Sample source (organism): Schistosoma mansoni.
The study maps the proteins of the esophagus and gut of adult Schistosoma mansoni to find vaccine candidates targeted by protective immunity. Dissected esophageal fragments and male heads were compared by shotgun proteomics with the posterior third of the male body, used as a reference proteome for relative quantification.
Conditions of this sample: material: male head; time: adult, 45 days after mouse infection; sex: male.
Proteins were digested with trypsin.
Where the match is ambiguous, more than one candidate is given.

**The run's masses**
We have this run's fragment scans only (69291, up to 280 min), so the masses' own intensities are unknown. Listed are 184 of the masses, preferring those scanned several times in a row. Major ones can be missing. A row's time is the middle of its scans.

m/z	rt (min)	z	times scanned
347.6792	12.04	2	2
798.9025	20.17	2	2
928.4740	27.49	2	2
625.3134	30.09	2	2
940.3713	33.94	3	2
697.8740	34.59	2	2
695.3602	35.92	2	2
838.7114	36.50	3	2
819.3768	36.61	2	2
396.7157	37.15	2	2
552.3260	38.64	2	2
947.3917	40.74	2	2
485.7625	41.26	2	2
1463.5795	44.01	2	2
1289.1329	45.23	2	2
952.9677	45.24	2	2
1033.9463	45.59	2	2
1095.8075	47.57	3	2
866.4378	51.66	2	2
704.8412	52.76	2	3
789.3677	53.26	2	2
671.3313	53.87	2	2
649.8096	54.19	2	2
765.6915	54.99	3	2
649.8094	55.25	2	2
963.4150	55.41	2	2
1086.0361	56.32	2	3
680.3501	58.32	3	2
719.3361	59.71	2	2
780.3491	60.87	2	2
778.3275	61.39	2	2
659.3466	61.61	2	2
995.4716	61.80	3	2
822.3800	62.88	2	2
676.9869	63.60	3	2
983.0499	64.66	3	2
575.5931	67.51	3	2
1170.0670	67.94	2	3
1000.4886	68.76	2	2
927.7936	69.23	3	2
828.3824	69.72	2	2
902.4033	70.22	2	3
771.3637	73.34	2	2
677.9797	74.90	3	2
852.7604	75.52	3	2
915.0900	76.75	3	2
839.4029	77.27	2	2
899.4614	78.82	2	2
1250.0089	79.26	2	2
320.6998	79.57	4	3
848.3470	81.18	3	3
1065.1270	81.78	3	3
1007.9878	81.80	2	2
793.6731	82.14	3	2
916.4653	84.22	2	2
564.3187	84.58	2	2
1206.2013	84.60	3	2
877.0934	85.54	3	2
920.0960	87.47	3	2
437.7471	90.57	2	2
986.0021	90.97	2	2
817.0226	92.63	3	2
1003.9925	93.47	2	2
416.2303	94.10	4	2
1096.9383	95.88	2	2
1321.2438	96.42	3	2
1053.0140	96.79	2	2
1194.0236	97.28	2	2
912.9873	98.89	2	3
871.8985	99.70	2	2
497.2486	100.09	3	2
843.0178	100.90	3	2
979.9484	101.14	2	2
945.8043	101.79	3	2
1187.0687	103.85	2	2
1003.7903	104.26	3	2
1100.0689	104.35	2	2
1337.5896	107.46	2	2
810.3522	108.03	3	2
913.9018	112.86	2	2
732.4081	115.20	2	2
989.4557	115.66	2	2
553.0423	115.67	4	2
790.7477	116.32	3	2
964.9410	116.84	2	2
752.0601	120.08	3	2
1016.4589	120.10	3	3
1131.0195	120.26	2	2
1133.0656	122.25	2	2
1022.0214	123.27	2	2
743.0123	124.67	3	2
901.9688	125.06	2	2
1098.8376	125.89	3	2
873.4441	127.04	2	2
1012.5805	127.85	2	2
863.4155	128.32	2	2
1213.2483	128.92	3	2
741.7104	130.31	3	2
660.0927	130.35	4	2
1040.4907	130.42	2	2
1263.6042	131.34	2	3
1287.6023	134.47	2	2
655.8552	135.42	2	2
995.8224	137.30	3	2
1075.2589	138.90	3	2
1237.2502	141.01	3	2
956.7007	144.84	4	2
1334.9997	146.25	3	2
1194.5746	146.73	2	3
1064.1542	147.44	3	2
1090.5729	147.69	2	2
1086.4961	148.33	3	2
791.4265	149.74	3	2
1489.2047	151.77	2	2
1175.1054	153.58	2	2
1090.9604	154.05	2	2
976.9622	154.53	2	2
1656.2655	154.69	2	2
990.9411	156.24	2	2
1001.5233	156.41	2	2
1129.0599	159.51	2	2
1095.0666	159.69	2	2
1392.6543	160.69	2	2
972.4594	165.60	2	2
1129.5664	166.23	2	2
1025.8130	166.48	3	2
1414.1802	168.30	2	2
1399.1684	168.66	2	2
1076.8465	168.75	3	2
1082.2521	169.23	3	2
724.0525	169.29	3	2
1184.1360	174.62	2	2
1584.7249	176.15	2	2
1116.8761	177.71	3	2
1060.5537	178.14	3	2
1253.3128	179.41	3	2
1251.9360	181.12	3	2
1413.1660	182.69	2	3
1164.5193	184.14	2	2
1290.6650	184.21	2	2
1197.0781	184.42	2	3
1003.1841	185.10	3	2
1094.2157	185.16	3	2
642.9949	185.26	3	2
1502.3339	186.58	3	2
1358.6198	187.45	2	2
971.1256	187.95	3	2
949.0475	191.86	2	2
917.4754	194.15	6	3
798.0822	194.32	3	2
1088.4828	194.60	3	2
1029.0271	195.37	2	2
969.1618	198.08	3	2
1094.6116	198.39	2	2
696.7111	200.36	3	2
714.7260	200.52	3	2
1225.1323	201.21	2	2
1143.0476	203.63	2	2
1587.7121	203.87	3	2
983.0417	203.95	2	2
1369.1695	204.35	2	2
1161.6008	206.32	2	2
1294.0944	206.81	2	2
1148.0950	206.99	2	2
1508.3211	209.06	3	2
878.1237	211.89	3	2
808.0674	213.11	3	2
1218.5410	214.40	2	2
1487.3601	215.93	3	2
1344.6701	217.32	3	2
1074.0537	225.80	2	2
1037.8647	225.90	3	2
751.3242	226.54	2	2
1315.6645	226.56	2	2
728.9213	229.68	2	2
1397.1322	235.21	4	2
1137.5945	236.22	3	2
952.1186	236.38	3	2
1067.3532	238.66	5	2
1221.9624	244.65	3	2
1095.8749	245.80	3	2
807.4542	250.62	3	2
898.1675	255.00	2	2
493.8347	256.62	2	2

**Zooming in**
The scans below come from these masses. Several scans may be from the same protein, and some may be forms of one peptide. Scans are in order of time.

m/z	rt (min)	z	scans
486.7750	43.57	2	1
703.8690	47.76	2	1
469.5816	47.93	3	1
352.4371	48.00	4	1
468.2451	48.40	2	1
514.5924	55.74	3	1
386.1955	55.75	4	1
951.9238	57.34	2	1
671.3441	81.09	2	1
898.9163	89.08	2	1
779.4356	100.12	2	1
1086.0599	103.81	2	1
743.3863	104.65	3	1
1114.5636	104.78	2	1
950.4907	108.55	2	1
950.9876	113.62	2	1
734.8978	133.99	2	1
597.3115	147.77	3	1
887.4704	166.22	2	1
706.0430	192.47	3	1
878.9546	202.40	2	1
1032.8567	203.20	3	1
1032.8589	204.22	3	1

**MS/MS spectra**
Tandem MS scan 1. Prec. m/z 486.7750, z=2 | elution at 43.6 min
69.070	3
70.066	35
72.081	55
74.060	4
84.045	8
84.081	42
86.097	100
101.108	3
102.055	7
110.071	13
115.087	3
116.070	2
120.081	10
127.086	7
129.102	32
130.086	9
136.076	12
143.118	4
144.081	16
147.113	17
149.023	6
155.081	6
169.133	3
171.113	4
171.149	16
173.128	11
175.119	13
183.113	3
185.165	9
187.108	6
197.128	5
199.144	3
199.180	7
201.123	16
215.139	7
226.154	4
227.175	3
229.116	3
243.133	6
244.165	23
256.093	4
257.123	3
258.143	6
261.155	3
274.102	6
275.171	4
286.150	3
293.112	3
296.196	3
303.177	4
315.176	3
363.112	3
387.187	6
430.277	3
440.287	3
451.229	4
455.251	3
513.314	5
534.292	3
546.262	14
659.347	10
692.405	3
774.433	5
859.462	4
Ions assigned: [(175.119, "y1+ +R"), (303.177, "y2+ +Q"), (546.262, "y5+ +GGE"), (659.347, "y6+ +I"), (859.462, "y8+ +SI"), (201.123, "b2+ +IS"), (286.150, "y2-NH3+"), (183.113, "b2-H2O+"), (296.196, "b3-H2O+"), (173.128, "a2+"), (84.045, "imm. E-H2O"), (86.097, "imm. L/I"), (102.055, "imm. E")]
Candidate: ISIIGGEQR - very high, 99%

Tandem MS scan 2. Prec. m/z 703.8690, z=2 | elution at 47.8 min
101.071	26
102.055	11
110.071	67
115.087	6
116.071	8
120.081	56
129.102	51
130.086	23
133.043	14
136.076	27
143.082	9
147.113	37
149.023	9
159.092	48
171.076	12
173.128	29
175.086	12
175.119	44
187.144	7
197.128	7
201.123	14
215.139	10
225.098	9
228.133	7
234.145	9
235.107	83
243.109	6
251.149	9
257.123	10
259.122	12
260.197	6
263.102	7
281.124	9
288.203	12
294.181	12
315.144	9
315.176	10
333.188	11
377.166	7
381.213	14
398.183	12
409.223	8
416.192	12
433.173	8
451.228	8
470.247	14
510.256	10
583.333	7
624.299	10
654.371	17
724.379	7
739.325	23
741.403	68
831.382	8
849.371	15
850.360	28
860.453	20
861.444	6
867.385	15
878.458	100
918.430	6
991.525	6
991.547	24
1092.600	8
Ions assigned: [(175.119, "y1+ +R"), (333.188, "y3+ +SA"), (470.247, "y4+ +H"), (583.333, "y5+ +L"), (654.371, "y6+ +A"), (741.403, "y7+ +S"), (878.458, "y8+ +H"), (991.547, "y9+ +L"), (1092.600, "y10+ +T"), (315.144, "b3+ +AGW"), (416.192, "b4+ +T"), (315.176, "y3-H2O+"), (724.379, "y7-NH3+"), (860.453, "y8-H2O+"), (861.444, "y8-NH3+"), (398.183, "b4-H2O+"), (101.071, "a2+"), (187.144, "int(TL-CO)"), (197.128, "int(TL-H2O)"), (215.139, "int(TL)"), (225.098, "int(HS)"), (251.149, "int(LH)"), (110.071, "imm. H"), (159.092, "imm. W")]
Candidate: AGWTLHSALHSAR - very high, 99%

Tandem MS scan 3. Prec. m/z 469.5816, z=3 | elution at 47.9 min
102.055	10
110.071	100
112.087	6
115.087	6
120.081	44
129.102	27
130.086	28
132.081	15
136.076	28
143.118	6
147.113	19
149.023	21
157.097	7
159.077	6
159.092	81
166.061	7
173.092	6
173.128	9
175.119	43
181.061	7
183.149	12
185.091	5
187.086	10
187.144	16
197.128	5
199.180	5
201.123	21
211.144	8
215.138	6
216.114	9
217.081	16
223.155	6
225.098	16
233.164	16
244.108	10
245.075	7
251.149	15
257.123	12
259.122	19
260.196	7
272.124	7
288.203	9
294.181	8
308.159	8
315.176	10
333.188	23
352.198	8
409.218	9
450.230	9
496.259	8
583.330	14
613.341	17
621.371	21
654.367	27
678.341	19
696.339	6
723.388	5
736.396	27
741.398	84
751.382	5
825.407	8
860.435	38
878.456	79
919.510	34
The same neutral mass as scan 2, at another charge and at about the same time. Shared peaks include that scan's y1+, y3+, y5+, y6+, y7+ and y8+.
Ions assigned: [(175.119, "y1+ +R"), (333.188, "y3+ +SA"), (583.330, "y5+ +LH"), (654.367, "y6+ +A"), (741.398, "y7+ +S"), (878.456, "y8+ +H"), (315.176, "y3-H2O+"), (723.388, "y7-H2O+"), (159.077, "int(SA)"), (187.144, "int(TL-CO)"), (197.128, "int(TL-H2O)"), (215.138, "int(TL)"), (216.114, "int(GW-CO)"), (223.155, "int(LH-CO)"), (225.098, "int(HS)"), (244.108, "int(GW)"), (251.149, "int(LH)"), (352.198, "int(TLH)"), (409.218, "int(LHSA)"), (110.071, "imm. H"), (112.087, "imm. R-NH3"), (159.092, "imm. W")]
Candidate: AGWTLHSALHSAR - very high, 99%

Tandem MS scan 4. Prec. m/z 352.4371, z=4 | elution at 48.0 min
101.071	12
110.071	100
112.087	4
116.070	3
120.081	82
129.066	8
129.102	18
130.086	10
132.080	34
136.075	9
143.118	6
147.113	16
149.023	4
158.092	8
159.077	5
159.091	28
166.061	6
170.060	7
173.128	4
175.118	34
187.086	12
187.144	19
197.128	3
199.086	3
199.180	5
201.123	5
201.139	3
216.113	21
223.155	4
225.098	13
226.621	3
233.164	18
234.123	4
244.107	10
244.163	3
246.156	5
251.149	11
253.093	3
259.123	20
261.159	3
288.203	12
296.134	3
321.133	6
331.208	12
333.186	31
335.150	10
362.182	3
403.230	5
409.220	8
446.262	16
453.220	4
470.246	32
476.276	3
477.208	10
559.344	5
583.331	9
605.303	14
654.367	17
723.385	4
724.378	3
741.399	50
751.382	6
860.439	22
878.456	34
Same neutral mass as scan 3, in a different charge state and at about the same time. Recurring here: scan 3's y1+, y3+, y5+, y6+, y7+ and y8+.
Ions assigned: [(175.118, "y1+ +R"), (246.156, "y2+ +A"), (333.186, "y3+ +S"), (470.246, "y4+ +H"), (583.331, "y5+ +L"), (654.367, "y6+ +A"), (741.399, "y7+ +S"), (878.456, "y8+ +H"), (129.066, "b2+ +AG"), (158.092, "y1-NH3+"), (453.220, "y4-NH3+"), (226.621, "y4-H2O++"), (723.385, "y7-H2O+"), (724.378, "y7-NH3+"), (860.439, "y8-H2O+"), (101.071, "a2+"), (159.077, "int(SA)"), (216.113, "int(GW-CO)"), (223.155, "int(LH-CO)"), (225.098, "int(HS)"), (244.107, "int(GW)"), (251.149, "int(LH)"), (296.134, "int(HSA)"), (409.220, "int(LHSA)"), (110.071, "imm. H"), (112.087, "imm. R-NH3"), (159.091, "imm. W")]
Candidate: AGWTLHSALHSAR - very high, 99%

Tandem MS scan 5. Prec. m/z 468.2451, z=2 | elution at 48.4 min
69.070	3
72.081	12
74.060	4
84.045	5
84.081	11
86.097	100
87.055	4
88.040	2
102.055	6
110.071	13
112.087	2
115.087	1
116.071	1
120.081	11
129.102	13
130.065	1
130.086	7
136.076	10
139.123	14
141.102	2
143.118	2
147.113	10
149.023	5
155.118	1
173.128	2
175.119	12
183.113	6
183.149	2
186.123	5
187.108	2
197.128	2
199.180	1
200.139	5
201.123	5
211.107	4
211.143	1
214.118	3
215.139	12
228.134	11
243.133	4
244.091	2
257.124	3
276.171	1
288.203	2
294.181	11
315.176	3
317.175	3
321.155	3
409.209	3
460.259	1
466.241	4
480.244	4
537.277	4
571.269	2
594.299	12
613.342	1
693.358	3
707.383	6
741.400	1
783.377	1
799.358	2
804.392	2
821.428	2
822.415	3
Ions assigned: [(147.113, "y1+ +K"), (294.181, "y2+ +F"), (409.209, "y3+ +D"), (480.244, "y4+ +A"), (693.358, "y6+ +NV"), (243.133, "b2+ +LE"), (129.102, "y1-H2O+"), (130.086, "y1-NH3+"), (276.171, "y2-H2O+"), (804.392, "y7-H2O+"), (215.139, "a2+"), (186.123, "int(NV-CO)"), (214.118, "int(NV)"), (244.091, "int(EN)"), (72.081, "imm. V"), (84.045, "imm. E-H2O"), (84.081, "imm. K-NH3"), (86.097, "imm. L/I"), (87.055, "imm. N"), (88.040, "imm. D"), (102.055, "imm. E"), (120.081, "imm. F")]
Candidate: LENVADFK - very high, 99%

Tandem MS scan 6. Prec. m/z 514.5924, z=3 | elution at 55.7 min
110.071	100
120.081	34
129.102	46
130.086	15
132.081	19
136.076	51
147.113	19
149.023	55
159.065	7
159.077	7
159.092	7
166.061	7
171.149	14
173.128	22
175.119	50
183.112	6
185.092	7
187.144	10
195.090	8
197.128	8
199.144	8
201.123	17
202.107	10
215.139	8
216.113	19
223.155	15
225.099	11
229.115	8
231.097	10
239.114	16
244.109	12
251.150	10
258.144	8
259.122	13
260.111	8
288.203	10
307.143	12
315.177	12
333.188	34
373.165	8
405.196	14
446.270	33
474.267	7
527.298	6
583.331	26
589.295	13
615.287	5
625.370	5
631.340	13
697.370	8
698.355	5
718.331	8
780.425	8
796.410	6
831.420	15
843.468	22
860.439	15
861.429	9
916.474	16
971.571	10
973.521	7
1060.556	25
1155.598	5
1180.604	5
Ions assigned: [(175.119, "y1+ +R"), (333.188, "y3+ +SA"), (446.270, "y4+ +I"), (583.331, "y5+ +H"), (697.370, "y6+ +N"), (860.439, "y7+ +Y"), (973.521, "y8+ +I"), (1060.556, "y9+ +S"), (244.109, "b2+ +GW"), (315.177, "y3-H2O+"), (216.113, "a2+"), (110.071, "imm. H"), (136.076, "imm. Y"), (159.092, "imm. W")]
Candidate: GWTHSIYNHISAR - very high, 99%

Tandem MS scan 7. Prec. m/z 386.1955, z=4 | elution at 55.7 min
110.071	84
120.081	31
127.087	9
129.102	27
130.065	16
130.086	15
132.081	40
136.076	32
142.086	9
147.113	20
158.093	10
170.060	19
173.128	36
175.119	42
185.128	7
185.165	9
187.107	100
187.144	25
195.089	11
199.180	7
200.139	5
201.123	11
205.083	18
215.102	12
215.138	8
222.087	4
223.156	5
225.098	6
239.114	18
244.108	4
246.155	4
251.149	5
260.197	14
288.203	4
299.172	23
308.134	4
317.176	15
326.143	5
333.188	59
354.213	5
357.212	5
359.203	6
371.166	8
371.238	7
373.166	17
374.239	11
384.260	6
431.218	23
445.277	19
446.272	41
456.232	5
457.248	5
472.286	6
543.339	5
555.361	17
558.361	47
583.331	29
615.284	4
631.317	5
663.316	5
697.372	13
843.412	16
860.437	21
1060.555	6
The same neutral mass as scan 6, at another charge and at about the same time. Shared peaks include scan 6's b2+, y1+, y3+, y4+, y5+, y6+, y7+ and y9+.
Ions assigned: [(175.119, "y1+ +R"), (246.155, "y2+ +A"), (333.188, "y3+ +S"), (446.272, "y4+ +I"), (583.331, "y5+ +H"), (697.372, "y6+ +N"), (860.437, "y7+ +Y"), (1060.555, "y9+ +SI"), (244.108, "b2+ +GW"), (158.093, "y1-NH3+"), (843.412, "y7-NH3+"), (308.134, "int(THS-H2O)"), (326.143, "int(THS)"), (110.071, "imm. H"), (136.076, "imm. Y")]
Candidate: GWTHSIYNHISAR - very high, 99%

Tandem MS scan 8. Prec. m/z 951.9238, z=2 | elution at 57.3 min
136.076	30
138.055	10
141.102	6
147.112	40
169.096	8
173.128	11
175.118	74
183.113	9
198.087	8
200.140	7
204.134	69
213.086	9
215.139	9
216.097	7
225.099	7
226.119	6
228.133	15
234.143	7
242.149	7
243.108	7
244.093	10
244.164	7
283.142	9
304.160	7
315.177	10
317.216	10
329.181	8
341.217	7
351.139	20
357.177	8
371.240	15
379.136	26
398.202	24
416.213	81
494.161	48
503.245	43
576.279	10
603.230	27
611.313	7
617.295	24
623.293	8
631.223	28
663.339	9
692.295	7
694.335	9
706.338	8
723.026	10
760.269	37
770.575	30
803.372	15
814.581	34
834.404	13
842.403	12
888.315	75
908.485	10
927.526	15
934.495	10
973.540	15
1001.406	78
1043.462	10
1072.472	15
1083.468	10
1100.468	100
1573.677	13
Ions assigned: [(147.112, "y1+ +K"), (204.134, "y2+ +G"), (416.213, "y4+ +PD"), (503.245, "y5+ +S"), (617.295, "y6+ +N"), (803.372, "y7+ +W"), (379.136, "b4+"), (494.161, "b5+ +D"), (631.223, "b6+ +H"), (760.269, "b7+ +E"), (888.315, "b8+ +Q"), (1001.406, "b9+ +L"), (1100.468, "b10+ +V"), (398.202, "y4-H2O+"), (692.295, "b12-NH3++"), (351.139, "a4+"), (603.230, "a6+"), (213.086, "int(PD)"), (242.149, "int(QL)"), (341.217, "int(QLV)")]
Candidate: SN[-17.0265]GHDHEQLVWNSPDGK - moderate, 70%

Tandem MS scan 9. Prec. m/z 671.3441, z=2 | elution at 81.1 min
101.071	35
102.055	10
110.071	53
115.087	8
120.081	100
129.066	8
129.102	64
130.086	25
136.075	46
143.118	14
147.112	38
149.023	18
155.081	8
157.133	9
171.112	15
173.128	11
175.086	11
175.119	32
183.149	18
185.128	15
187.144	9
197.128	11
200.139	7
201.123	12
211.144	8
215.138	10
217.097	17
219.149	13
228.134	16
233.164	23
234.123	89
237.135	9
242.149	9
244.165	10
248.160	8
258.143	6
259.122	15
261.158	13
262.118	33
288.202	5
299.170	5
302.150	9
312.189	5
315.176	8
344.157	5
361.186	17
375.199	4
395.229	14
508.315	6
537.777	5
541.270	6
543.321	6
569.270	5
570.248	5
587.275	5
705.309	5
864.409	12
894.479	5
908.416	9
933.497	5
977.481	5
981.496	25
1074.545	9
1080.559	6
Ions assigned: [(147.112, "y1+ +K"), (248.160, "y2+ +T"), (395.229, "y3+ +F"), (508.315, "y4+ +L"), (981.496, "y9+"), (1080.559, "y10+ +V"), (262.118, "b2+ +NF"), (361.186, "b3+ +V"), (129.102, "y1-H2O+"), (130.086, "y1-NH3+"), (344.157, "b3-NH3+"), (234.123, "a2+"), (101.071, "imm. Q"), (120.081, "imm. F")]
Candidate: NFVSGSNQLFTK - very high, 99%

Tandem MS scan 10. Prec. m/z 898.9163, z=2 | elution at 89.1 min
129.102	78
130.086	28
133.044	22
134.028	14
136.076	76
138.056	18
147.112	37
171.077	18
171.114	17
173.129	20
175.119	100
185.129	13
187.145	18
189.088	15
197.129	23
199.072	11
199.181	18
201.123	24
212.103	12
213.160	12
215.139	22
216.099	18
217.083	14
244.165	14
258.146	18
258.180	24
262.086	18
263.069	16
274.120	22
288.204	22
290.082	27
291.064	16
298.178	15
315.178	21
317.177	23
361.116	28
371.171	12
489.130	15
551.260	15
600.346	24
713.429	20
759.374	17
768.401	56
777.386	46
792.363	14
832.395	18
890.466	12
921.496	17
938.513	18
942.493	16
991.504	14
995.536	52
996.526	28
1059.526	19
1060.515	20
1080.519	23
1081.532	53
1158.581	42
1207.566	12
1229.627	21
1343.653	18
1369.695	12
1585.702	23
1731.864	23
Ions assigned: [(175.119, "y1+ +R"), (288.204, "y2+ +L"), (832.395, "y7+"), (1059.526, "y10+ +GGL"), (215.139, "b2+ +LT"), (768.401, "y7-CH4SO+"), (1229.627, "y12-CH4SO+"), (197.129, "b2-H2O+"), (187.145, "a2+"), (133.044, "imm. C(cam)"), (136.076, "imm. Y")]
Candidate: LTC[+57.0215]EAYGGLPNEM[+15.9949]GLR - high, 90%

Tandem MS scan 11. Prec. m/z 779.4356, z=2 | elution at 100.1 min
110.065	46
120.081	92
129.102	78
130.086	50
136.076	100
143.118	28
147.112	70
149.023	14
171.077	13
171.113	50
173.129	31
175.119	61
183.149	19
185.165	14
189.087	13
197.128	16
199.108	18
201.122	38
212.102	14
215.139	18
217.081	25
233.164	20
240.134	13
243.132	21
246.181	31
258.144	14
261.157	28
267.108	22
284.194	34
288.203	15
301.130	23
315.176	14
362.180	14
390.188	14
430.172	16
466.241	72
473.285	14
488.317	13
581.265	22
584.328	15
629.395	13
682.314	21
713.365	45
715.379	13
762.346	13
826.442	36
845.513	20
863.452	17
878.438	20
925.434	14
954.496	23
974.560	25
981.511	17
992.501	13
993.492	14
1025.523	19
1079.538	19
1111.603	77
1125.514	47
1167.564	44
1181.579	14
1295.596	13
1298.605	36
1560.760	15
Ions assigned: [(147.112, "y1+ +K"), (246.181, "y2+ +V"), (845.513, "y8+"), (974.560, "y9+ +E"), (1111.603, "y10+ +H"), (171.113, "b2+ +GL"), (284.194, "b3+ +L"), (584.328, "b5+ +YH"), (713.365, "b6+ +E"), (826.442, "b7+ +I"), (954.496, "b8+ +Q"), (1025.523, "b9+ +A"), (129.102, "y1-H2O+"), (130.086, "y1-NH3+"), (1181.579, "b11-H2O+"), (143.118, "a2+"), (430.172, "int(YHE)"), (136.076, "imm. Y")]
Candidate: GLLYHEIQASSLVK - very high, 99%

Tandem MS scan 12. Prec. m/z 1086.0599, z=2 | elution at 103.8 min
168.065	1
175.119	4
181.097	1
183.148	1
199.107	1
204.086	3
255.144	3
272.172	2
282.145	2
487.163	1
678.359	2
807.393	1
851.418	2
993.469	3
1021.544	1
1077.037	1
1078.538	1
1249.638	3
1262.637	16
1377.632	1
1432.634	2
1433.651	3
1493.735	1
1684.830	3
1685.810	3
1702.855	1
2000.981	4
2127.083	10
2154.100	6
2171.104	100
Ions assigned: [(175.119, "y1+ +R"), (272.172, "y2+ +P"), (678.359, "y6+"), (807.393, "y7+ +E"), (993.469, "y9+ +GE"), (1262.637, "y11+ +LR"), (851.418, "y15++"), (2000.981, "y18+ +PTT"), (1493.735, "b14+"), (255.144, "y2-NH3+"), (1684.830, "y15-NH3+"), (1077.037, "prec-H2O++"), (2171.104, "prec+")]
Candidate: GLPTTPINDLRGEEAATYPR - high, 90%

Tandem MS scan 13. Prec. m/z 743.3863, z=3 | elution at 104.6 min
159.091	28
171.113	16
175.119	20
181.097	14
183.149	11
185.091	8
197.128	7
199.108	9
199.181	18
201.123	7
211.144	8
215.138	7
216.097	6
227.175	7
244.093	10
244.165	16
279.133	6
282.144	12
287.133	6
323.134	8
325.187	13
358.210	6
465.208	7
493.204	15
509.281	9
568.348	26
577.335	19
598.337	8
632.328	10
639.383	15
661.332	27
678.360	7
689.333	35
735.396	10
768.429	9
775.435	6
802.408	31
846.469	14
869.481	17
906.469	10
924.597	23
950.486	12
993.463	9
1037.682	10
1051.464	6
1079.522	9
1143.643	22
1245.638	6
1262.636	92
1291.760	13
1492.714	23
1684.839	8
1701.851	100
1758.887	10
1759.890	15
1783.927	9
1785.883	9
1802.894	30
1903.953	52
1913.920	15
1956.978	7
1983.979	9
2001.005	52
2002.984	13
Relative to scan 12, this peptide measures about 57.03 Da heavier. Shared peaks include that scan's y1+, y6+, y9+, y11+ and y18+.
Ions assigned: [(175.119, "y1+ +R"), (678.360, "y6+"), (993.463, "y9+ +GEE"), (1262.636, "y11+ +LR"), (689.333, "y12++ +D"), (1701.851, "y15+ +PIN"), (1802.894, "y16+ +T"), (1903.953, "y17+ +T"), (2001.005, "y18+ +P"), (325.187, "b4+"), (1956.978, "b19+"), (661.332, "y6-NH3+"), (1684.839, "y15-NH3+"), (1785.883, "y16-NH3+"), (1983.979, "y18-NH3+"), (802.408, "b16-H2O++"), (171.113, "int(GL)"), (181.097, "int(PT-H2O)"), (183.149, "int(LP-CO)"), (199.108, "int(PT)"), (211.144, "int(LP)")]
Candidate: GGLPTTPINDLRGEEAATYPR - high, 90%

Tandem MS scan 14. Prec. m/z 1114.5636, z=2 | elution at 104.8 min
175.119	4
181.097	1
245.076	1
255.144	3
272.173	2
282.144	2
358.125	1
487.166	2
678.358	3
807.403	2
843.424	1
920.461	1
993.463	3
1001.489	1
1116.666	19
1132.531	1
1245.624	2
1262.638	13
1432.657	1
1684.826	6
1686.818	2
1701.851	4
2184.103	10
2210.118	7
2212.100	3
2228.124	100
Same neutral mass as scan 13, at another charge and at about the same time. Shared peaks include scan 13's y1+, y6+, y9+, y11+ and y15+.
Ions assigned: [(175.119, "y1+ +R"), (272.173, "y2+ +P"), (678.358, "y6+"), (807.403, "y7+ +E"), (993.463, "y9+ +GE"), (1262.638, "y11+ +LR"), (1701.851, "y15+"), (255.144, "y2-NH3+"), (1132.531, "y10-NH3+"), (1245.624, "y11-NH3+"), (1684.826, "y15-NH3+"), (2228.124, "prec+")]
Candidate: GGLPTTPINDLRGEEAATYPR - high, 90%

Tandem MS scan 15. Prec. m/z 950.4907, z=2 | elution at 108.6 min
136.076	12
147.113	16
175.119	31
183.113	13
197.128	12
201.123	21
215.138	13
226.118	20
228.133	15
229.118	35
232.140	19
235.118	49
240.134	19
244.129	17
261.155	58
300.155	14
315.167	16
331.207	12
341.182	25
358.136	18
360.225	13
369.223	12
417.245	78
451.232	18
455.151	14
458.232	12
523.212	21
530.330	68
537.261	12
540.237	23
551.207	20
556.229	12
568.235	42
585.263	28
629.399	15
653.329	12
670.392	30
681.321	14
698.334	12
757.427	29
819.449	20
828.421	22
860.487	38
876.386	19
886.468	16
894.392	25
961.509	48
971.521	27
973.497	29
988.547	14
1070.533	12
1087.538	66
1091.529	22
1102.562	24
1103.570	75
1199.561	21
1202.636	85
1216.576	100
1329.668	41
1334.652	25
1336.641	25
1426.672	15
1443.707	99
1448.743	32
Ions assigned: [(147.113, "y1+ +K"), (261.155, "y2+ +N"), (360.225, "y3+ +V"), (417.245, "y4+ +G"), (530.330, "y5+ +L"), (629.399, "y6+ +V"), (860.487, "y9+ +GSS"), (988.547, "y10+ +Q"), (1103.570, "y11+ +D"), (1202.636, "y12+ +V"), (229.118, "b2+ +ID"), (300.155, "b3+ +A"), (585.263, "b6+ +NGN"), (244.129, "y2-NH3+"), (971.521, "y10-NH3+"), (568.235, "b6-NH3+"), (681.321, "b7-NH3+"), (201.123, "a2+"), (358.136, "int(DANG)")]
Candidate: IDANGNIVDQGSSVLGVNK - very high, 99%

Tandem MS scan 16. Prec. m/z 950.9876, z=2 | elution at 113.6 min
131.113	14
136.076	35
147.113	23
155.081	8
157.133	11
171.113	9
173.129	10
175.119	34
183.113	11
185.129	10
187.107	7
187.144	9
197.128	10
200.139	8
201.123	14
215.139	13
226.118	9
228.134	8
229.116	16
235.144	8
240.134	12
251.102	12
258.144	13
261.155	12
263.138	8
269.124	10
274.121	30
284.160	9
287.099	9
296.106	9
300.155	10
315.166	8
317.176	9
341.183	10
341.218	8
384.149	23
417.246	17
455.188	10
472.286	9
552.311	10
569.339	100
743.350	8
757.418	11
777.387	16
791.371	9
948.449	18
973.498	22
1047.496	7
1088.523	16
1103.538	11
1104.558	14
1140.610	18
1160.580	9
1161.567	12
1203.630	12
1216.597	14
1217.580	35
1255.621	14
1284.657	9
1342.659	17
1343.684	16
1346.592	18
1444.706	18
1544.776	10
Relative to scan 15, the neutral mass is about 0.99 Da heavier. The peaks in common include that scan's b2+, b3+, y1+, y2+ and y4+. Shifted by that mass: scan 15's y11+ to 1104.558, y12+ to 1203.630.
Ions assigned: [(147.113, "y1+ +K"), (261.155, "y2+ +N"), (417.246, "y4+ +GV"), (1104.558, "y11+"), (1203.630, "y12+ +V"), (229.116, "b2+ +ID"), (300.155, "b3+ +A"), (201.123, "a2+")]
Candidate: IDANGNIVDQ[+0.9840]GSSVLGVNK - moderate, 75%

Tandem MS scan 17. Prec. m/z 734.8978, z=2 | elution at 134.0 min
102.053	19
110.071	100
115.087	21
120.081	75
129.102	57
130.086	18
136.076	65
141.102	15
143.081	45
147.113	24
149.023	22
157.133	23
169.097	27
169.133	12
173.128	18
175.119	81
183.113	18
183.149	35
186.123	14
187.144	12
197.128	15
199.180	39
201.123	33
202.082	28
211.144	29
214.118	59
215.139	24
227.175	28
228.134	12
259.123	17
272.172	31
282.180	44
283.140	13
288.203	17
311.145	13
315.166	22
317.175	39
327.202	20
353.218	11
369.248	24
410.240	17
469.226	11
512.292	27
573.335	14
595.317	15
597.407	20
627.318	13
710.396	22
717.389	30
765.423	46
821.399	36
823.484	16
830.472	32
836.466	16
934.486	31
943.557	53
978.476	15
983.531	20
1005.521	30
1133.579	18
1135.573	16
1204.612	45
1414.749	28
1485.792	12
Ions assigned: [(175.119, "y1+ +R"), (272.172, "y2+ +P"), (765.423, "y7+"), (836.466, "y8+ +A"), (983.531, "y9+ +F"), (201.123, "b2+ +VT"), (183.113, "b2-H2O+"), (282.180, "b3-H2O+"), (173.128, "a2+"), (120.081, "imm. F")]
Candidate: VTVWFAPPVAEPR - very high, 99%

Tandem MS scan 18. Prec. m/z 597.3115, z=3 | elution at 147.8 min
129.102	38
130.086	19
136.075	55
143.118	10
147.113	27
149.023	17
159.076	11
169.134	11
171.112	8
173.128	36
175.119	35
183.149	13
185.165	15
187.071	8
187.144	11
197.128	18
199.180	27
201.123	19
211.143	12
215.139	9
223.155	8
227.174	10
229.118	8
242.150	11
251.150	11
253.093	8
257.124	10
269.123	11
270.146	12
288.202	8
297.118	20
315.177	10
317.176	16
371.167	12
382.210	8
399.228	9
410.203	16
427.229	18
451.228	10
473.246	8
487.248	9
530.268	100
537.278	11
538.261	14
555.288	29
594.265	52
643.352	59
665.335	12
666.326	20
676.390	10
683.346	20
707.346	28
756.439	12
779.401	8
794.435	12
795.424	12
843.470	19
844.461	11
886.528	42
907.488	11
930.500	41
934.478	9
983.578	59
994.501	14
Ions assigned: [(175.119, "y1+ +R"), (269.123, "y4++ +QSM[+15.9949]"), (594.265, "y5+ +G"), (707.346, "y6+ +L"), (994.501, "y9+ +SSL"), (427.229, "b5+"), (555.288, "b6+ +Q"), (683.346, "b7+ +Q"), (473.246, "y4-CH4SO+"), (530.268, "y5-CH4SO+"), (643.352, "y6-CH4SO+"), (756.439, "y7-CH4SO+"), (843.470, "y8-CH4SO+"), (930.500, "y9-CH4SO+"), (297.118, "b4-NH3+"), (410.203, "b5-NH3+"), (537.278, "b6-H2O+"), (538.261, "b6-NH3+"), (665.335, "b7-H2O+"), (666.326, "b7-NH3+"), (779.401, "b8-NH3+"), (242.150, "int(GAL)")]
Candidate: QGGALQQLSSLLGQSM[+15.9949]R - very high, 99%

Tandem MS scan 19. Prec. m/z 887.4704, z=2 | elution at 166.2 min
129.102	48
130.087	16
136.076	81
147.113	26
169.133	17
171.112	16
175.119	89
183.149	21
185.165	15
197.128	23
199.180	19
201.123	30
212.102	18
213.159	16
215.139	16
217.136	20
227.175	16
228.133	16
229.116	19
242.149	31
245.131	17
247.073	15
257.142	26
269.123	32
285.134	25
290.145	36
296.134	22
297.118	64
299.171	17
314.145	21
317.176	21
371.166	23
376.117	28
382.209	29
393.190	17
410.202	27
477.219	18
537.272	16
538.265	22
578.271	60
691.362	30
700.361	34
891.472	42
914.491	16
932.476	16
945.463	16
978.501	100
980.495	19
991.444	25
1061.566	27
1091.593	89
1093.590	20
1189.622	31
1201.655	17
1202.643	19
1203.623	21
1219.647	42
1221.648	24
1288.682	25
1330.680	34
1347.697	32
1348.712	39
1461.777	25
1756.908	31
Compared with scan 18, this peptide measures about 15.99 Da lighter. Recurring here: that scan's y1+. Shifted by that mass: scan 18's y5+ to 578.271, y6+ to 691.362, y9+ to 978.501.
Ions assigned: [(175.119, "y1+ +R"), (393.190, "y3+ +SM"), (578.271, "y5+ +GQ"), (691.362, "y6+ +L"), (891.472, "y8+ +SL"), (978.501, "y9+ +S"), (1091.593, "y10+ +L"), (1219.647, "y11+ +Q"), (1347.697, "y12+ +Q"), (314.145, "b4+"), (1330.680, "y12-NH3+"), (296.134, "b4-H2O+"), (297.118, "b4-NH3+"), (410.202, "b5-NH3+"), (537.272, "b6-H2O+"), (538.265, "b6-NH3+"), (242.149, "int(GAL)"), (299.171, "int(LGQ)")]
Candidate: QGGALQQLSSLLGQSMR - very high, 99%

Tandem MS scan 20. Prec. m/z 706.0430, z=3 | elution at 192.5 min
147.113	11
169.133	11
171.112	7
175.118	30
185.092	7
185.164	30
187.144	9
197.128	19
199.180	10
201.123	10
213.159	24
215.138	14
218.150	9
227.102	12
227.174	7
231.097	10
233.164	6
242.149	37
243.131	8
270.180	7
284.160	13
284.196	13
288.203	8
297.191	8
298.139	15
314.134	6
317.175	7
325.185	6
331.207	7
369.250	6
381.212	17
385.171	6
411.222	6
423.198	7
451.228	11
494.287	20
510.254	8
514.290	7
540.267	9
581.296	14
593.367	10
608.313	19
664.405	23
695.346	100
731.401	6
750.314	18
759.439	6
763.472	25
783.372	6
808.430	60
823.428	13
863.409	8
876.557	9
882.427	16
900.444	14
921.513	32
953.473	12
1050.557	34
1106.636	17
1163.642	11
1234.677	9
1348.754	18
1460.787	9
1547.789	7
Ions assigned: [(175.118, "y1+ +R"), (331.207, "y3+ +GV"), (608.313, "y5+ +NY"), (695.346, "y6+ +S"), (808.430, "y7+ +L"), (921.513, "y8+ +L"), (1050.557, "y9+ +E"), (1163.642, "y10+ +I"), (1234.677, "y11+ +A"), (1547.789, "y14+ +SPE"), (242.149, "b3+ +AGL"), (953.473, "b10+"), (169.133, "int(PV-CO)"), (171.112, "int(GL)"), (185.092, "int(SP)"), (197.128, "int(PV)"), (199.180, "int(LL-CO)"), (201.123, "int(LS)"), (215.138, "int(IE-CO)"), (227.102, "int(PE)"), (227.174, "int(LL)"), (243.131, "int(IE)"), (284.160, "int(PVS)"), (298.139, "int(PEA)"), (314.134, "int(SPE)"), (381.212, "int(PVSP)"), (385.171, "int(SPEA)"), (411.222, "int(PEAI)"), (510.254, "int(PVSPE)"), (540.267, "int(PEAIE)"), (581.296, "int(PVSPEA)")]
Candidate: AGLMPVSPEAIELLSNYGVR - very high, 99%

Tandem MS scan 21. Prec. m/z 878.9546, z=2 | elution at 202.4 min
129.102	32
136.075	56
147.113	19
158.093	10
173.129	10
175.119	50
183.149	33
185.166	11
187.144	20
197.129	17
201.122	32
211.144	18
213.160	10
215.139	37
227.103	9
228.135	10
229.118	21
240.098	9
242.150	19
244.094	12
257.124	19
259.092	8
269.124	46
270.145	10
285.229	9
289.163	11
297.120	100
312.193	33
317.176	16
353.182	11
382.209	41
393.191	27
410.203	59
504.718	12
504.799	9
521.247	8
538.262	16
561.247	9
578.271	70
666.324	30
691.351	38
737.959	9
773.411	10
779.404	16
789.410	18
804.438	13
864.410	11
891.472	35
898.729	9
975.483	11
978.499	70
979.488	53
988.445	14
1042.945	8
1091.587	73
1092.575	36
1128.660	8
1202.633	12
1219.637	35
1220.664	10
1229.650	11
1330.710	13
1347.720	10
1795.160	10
Relative to scan 19, the neutral mass is about 17.03 Da lighter. The peaks in common include scan 19's y1+, y3+, y5+, y6+, y8+, y9+, y10+ and y11+. Shifted by that mass: scan 19's b4+ to 297.120.
Ions assigned: [(175.119, "y1+ +R"), (393.191, "y3+ +SM"), (521.247, "y4+ +Q"), (578.271, "y5+ +G"), (691.351, "y6+ +L"), (804.438, "y7+ +L"), (891.472, "y8+ +S"), (978.499, "y9+ +S"), (1091.587, "y10+ +L"), (1219.637, "y11+ +Q"), (297.120, "b4+"), (410.203, "b5+ +L"), (538.262, "b6+ +Q"), (666.324, "b7+ +Q"), (779.404, "b8+ +L"), (158.093, "y1-NH3+"), (561.247, "y5-NH3+"), (269.124, "a4+"), (382.209, "a5+"), (173.129, "int(LS-CO)"), (201.122, "int(LS)"), (242.150, "int(LQ)"), (257.124, "int(QQ)")]
Candidate: [-17.0265]-QGGALQQLSSLLGQSMR - very high, 99%

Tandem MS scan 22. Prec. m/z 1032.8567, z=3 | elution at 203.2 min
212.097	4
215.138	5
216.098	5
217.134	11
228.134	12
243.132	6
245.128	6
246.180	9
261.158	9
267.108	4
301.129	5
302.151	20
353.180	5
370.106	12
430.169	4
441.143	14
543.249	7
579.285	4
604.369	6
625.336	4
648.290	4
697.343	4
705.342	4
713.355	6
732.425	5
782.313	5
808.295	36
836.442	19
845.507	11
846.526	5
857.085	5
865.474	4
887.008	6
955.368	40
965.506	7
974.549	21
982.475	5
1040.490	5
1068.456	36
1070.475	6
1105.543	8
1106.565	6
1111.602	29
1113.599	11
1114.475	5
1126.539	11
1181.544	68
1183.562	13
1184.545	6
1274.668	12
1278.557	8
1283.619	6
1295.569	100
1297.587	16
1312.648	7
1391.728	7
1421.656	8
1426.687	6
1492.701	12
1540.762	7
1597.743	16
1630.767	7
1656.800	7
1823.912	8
Ions assigned: [(246.180, "y2+ +VK"), (604.369, "y6+"), (732.425, "y7+ +Q"), (845.507, "y8+ +I"), (974.549, "y9+ +E"), (1111.602, "y10+ +H"), (1274.668, "y11+ +Y"), (808.295, "b7+"), (955.368, "b8+ +F"), (1068.456, "b9+ +L"), (1181.544, "b10+ +I"), (1295.569, "b11+ +N"), (648.290, "b11++"), (1126.539, "b19++"), (215.138, "y4-NH3++"), (1278.557, "b11-NH3+"), (216.098, "int(TN)"), (217.134, "int(PF-CO)"), (228.134, "int(IN)"), (243.132, "int(EI)"), (245.128, "int(PF)"), (261.158, "int(FL)"), (267.108, "int(HE)"), (301.129, "int(YH)"), (302.151, "int(PFG)"), (430.169, "int(YHE)")]
Candidate: C[+39.9949]TTNPNHFLINPFGLLYHEIQASSLVK - very low, 35%

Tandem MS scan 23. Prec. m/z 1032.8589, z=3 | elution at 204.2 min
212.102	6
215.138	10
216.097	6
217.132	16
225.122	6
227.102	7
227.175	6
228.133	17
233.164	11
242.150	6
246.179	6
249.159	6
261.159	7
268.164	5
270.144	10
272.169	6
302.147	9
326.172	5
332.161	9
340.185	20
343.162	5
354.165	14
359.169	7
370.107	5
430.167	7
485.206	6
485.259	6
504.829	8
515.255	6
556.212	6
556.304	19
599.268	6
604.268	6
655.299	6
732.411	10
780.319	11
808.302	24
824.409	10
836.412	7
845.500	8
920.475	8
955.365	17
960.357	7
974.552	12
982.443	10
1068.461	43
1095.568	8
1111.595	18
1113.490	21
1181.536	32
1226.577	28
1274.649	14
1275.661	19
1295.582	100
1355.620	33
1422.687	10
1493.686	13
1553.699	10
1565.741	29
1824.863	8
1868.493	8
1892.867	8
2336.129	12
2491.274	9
Ions assigned: [(246.179, "y2+ +VK"), (732.411, "y7+"), (845.500, "y8+ +I"), (974.552, "y9+ +E"), (1111.595, "y10+ +H"), (556.304, "y10++"), (1274.649, "y11+ +Y"), (808.302, "b7+"), (955.365, "b8+ +F"), (1068.461, "b9+ +L"), (1181.536, "b10+ +I"), (1295.582, "b11+ +N"), (215.138, "y4-NH3++"), (556.212, "b5-H2O+"), (302.147, "int(PFG)"), (359.169, "int(NPF)"), (430.167, "int(YHE)"), (1275.661, "y11+ isotope")]
Candidate: C[+57.0215]TTNPN[-17.0265]HFLINPFGLLYHEIQASSLVK - very low, 25%; or C[+57.0215]TTN[-17.0265]PNHFLINPFGLLYHEIQASSLVK - very low, 15%
The peaks do not settle the modification site.

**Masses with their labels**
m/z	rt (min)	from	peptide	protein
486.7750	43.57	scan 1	ISIIGGEQR	Ig-like domain-containing protein (A0A3Q0KRS0)
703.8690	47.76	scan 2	AGWTLHSALHSAR	Adducin related protein (A0A5K4EIA9)
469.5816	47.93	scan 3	AGWTLHSALHSAR	Adducin related protein (A0A5K4EIA9)
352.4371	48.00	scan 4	AGWTLHSALHSAR	Adducin related protein (A0A5K4EIA9)
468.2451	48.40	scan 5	LENVADFK	Adducin related protein (A0A5K4EIA9)
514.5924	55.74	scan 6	GWTHSIYNHISAR	Adducin related protein (A0A5K4EIA9)
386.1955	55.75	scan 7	GWTHSIYNHISAR	Adducin related protein (A0A5K4EIA9)
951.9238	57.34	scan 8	SN[-17.0265]GHDHEQLVWNSPDGK (uncertain)	Ig-like domain-containing protein (A0A3Q0KRS0), if the peptide is right
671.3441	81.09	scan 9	NFVSGSNQLFTK	Ig-like domain-containing protein (A0A3Q0KRS0)
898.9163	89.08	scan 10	LTC[+57.0215]EAYGGLPNEM[+15.9949]GLR	Ig-like domain-containing protein (A0A3Q0KRS0)
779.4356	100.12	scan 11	GLLYHEIQASSLVK	Adducin related protein (A0A5K4EIA9)
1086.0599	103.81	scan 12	GLPTTPINDLRGEEAATYPR	Adducin related protein (A0A5K4EIA9)
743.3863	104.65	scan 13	GGLPTTPINDLRGEEAATYPR	Adducin related protein (A0A5K4EIA9)
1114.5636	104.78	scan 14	GGLPTTPINDLRGEEAATYPR	Adducin related protein (A0A5K4EIA9)
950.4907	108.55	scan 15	IDANGNIVDQGSSVLGVNK	Adducin related protein (A0A5K4EIA9)
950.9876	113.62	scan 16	IDANGNIVDQ[+0.9840]GSSVLGVNK (uncertain)	Adducin related protein (A0A5K4EIA9), if the peptide is right
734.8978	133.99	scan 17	VTVWFAPPVAEPR	Ig-like domain-containing protein (A0A3Q0KRS0)
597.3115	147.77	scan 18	QGGALQQLSSLLGQSM[+15.9949]R	Adducin related protein (A0A5K4EIA9)
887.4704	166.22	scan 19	QGGALQQLSSLLGQSMR	Adducin related protein (A0A5K4EIA9)
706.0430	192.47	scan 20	AGLMPVSPEAIELLSNYGVR	Adducin related protein (A0A5K4EIA9)
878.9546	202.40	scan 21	[-17.0265]-QGGALQQLSSLLGQSMR	Adducin related protein (A0A5K4EIA9)
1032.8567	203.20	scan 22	C[+39.9949]TTNPNHFLINPFGLLYHEIQASSLVK (only a guess)	Adducin related protein (A0A5K4EIA9), if the peptide is right
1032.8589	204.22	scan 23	C[+57.0215]TTNPN[-17.0265]HFLINPFGLLYHEIQASSLVK (only a guess)	Adducin related protein (A0A5K4EIA9), if the peptide is right

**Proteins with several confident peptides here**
- Scans 1, 9, 10 and 17: 4 peptides of Ig-like domain-containing protein (A0A3Q0KRS0). These scans cover residues 37-45, 255-266, 617-632 and 788-800 of its 1191 residues. Scan 8 may belong here too.
- Scans 2, 3, 4, 5, 6, 7, 11, 12, 13, 14, 15, 18, 19, 20 and 21: 9 peptides of Adducin related protein (A0A5K4EIA9). These scans cover residues 47-92, 112-124, 138-183 and 205-224 of its 615 residues. Scans 16, 22 and 23 may belong here too.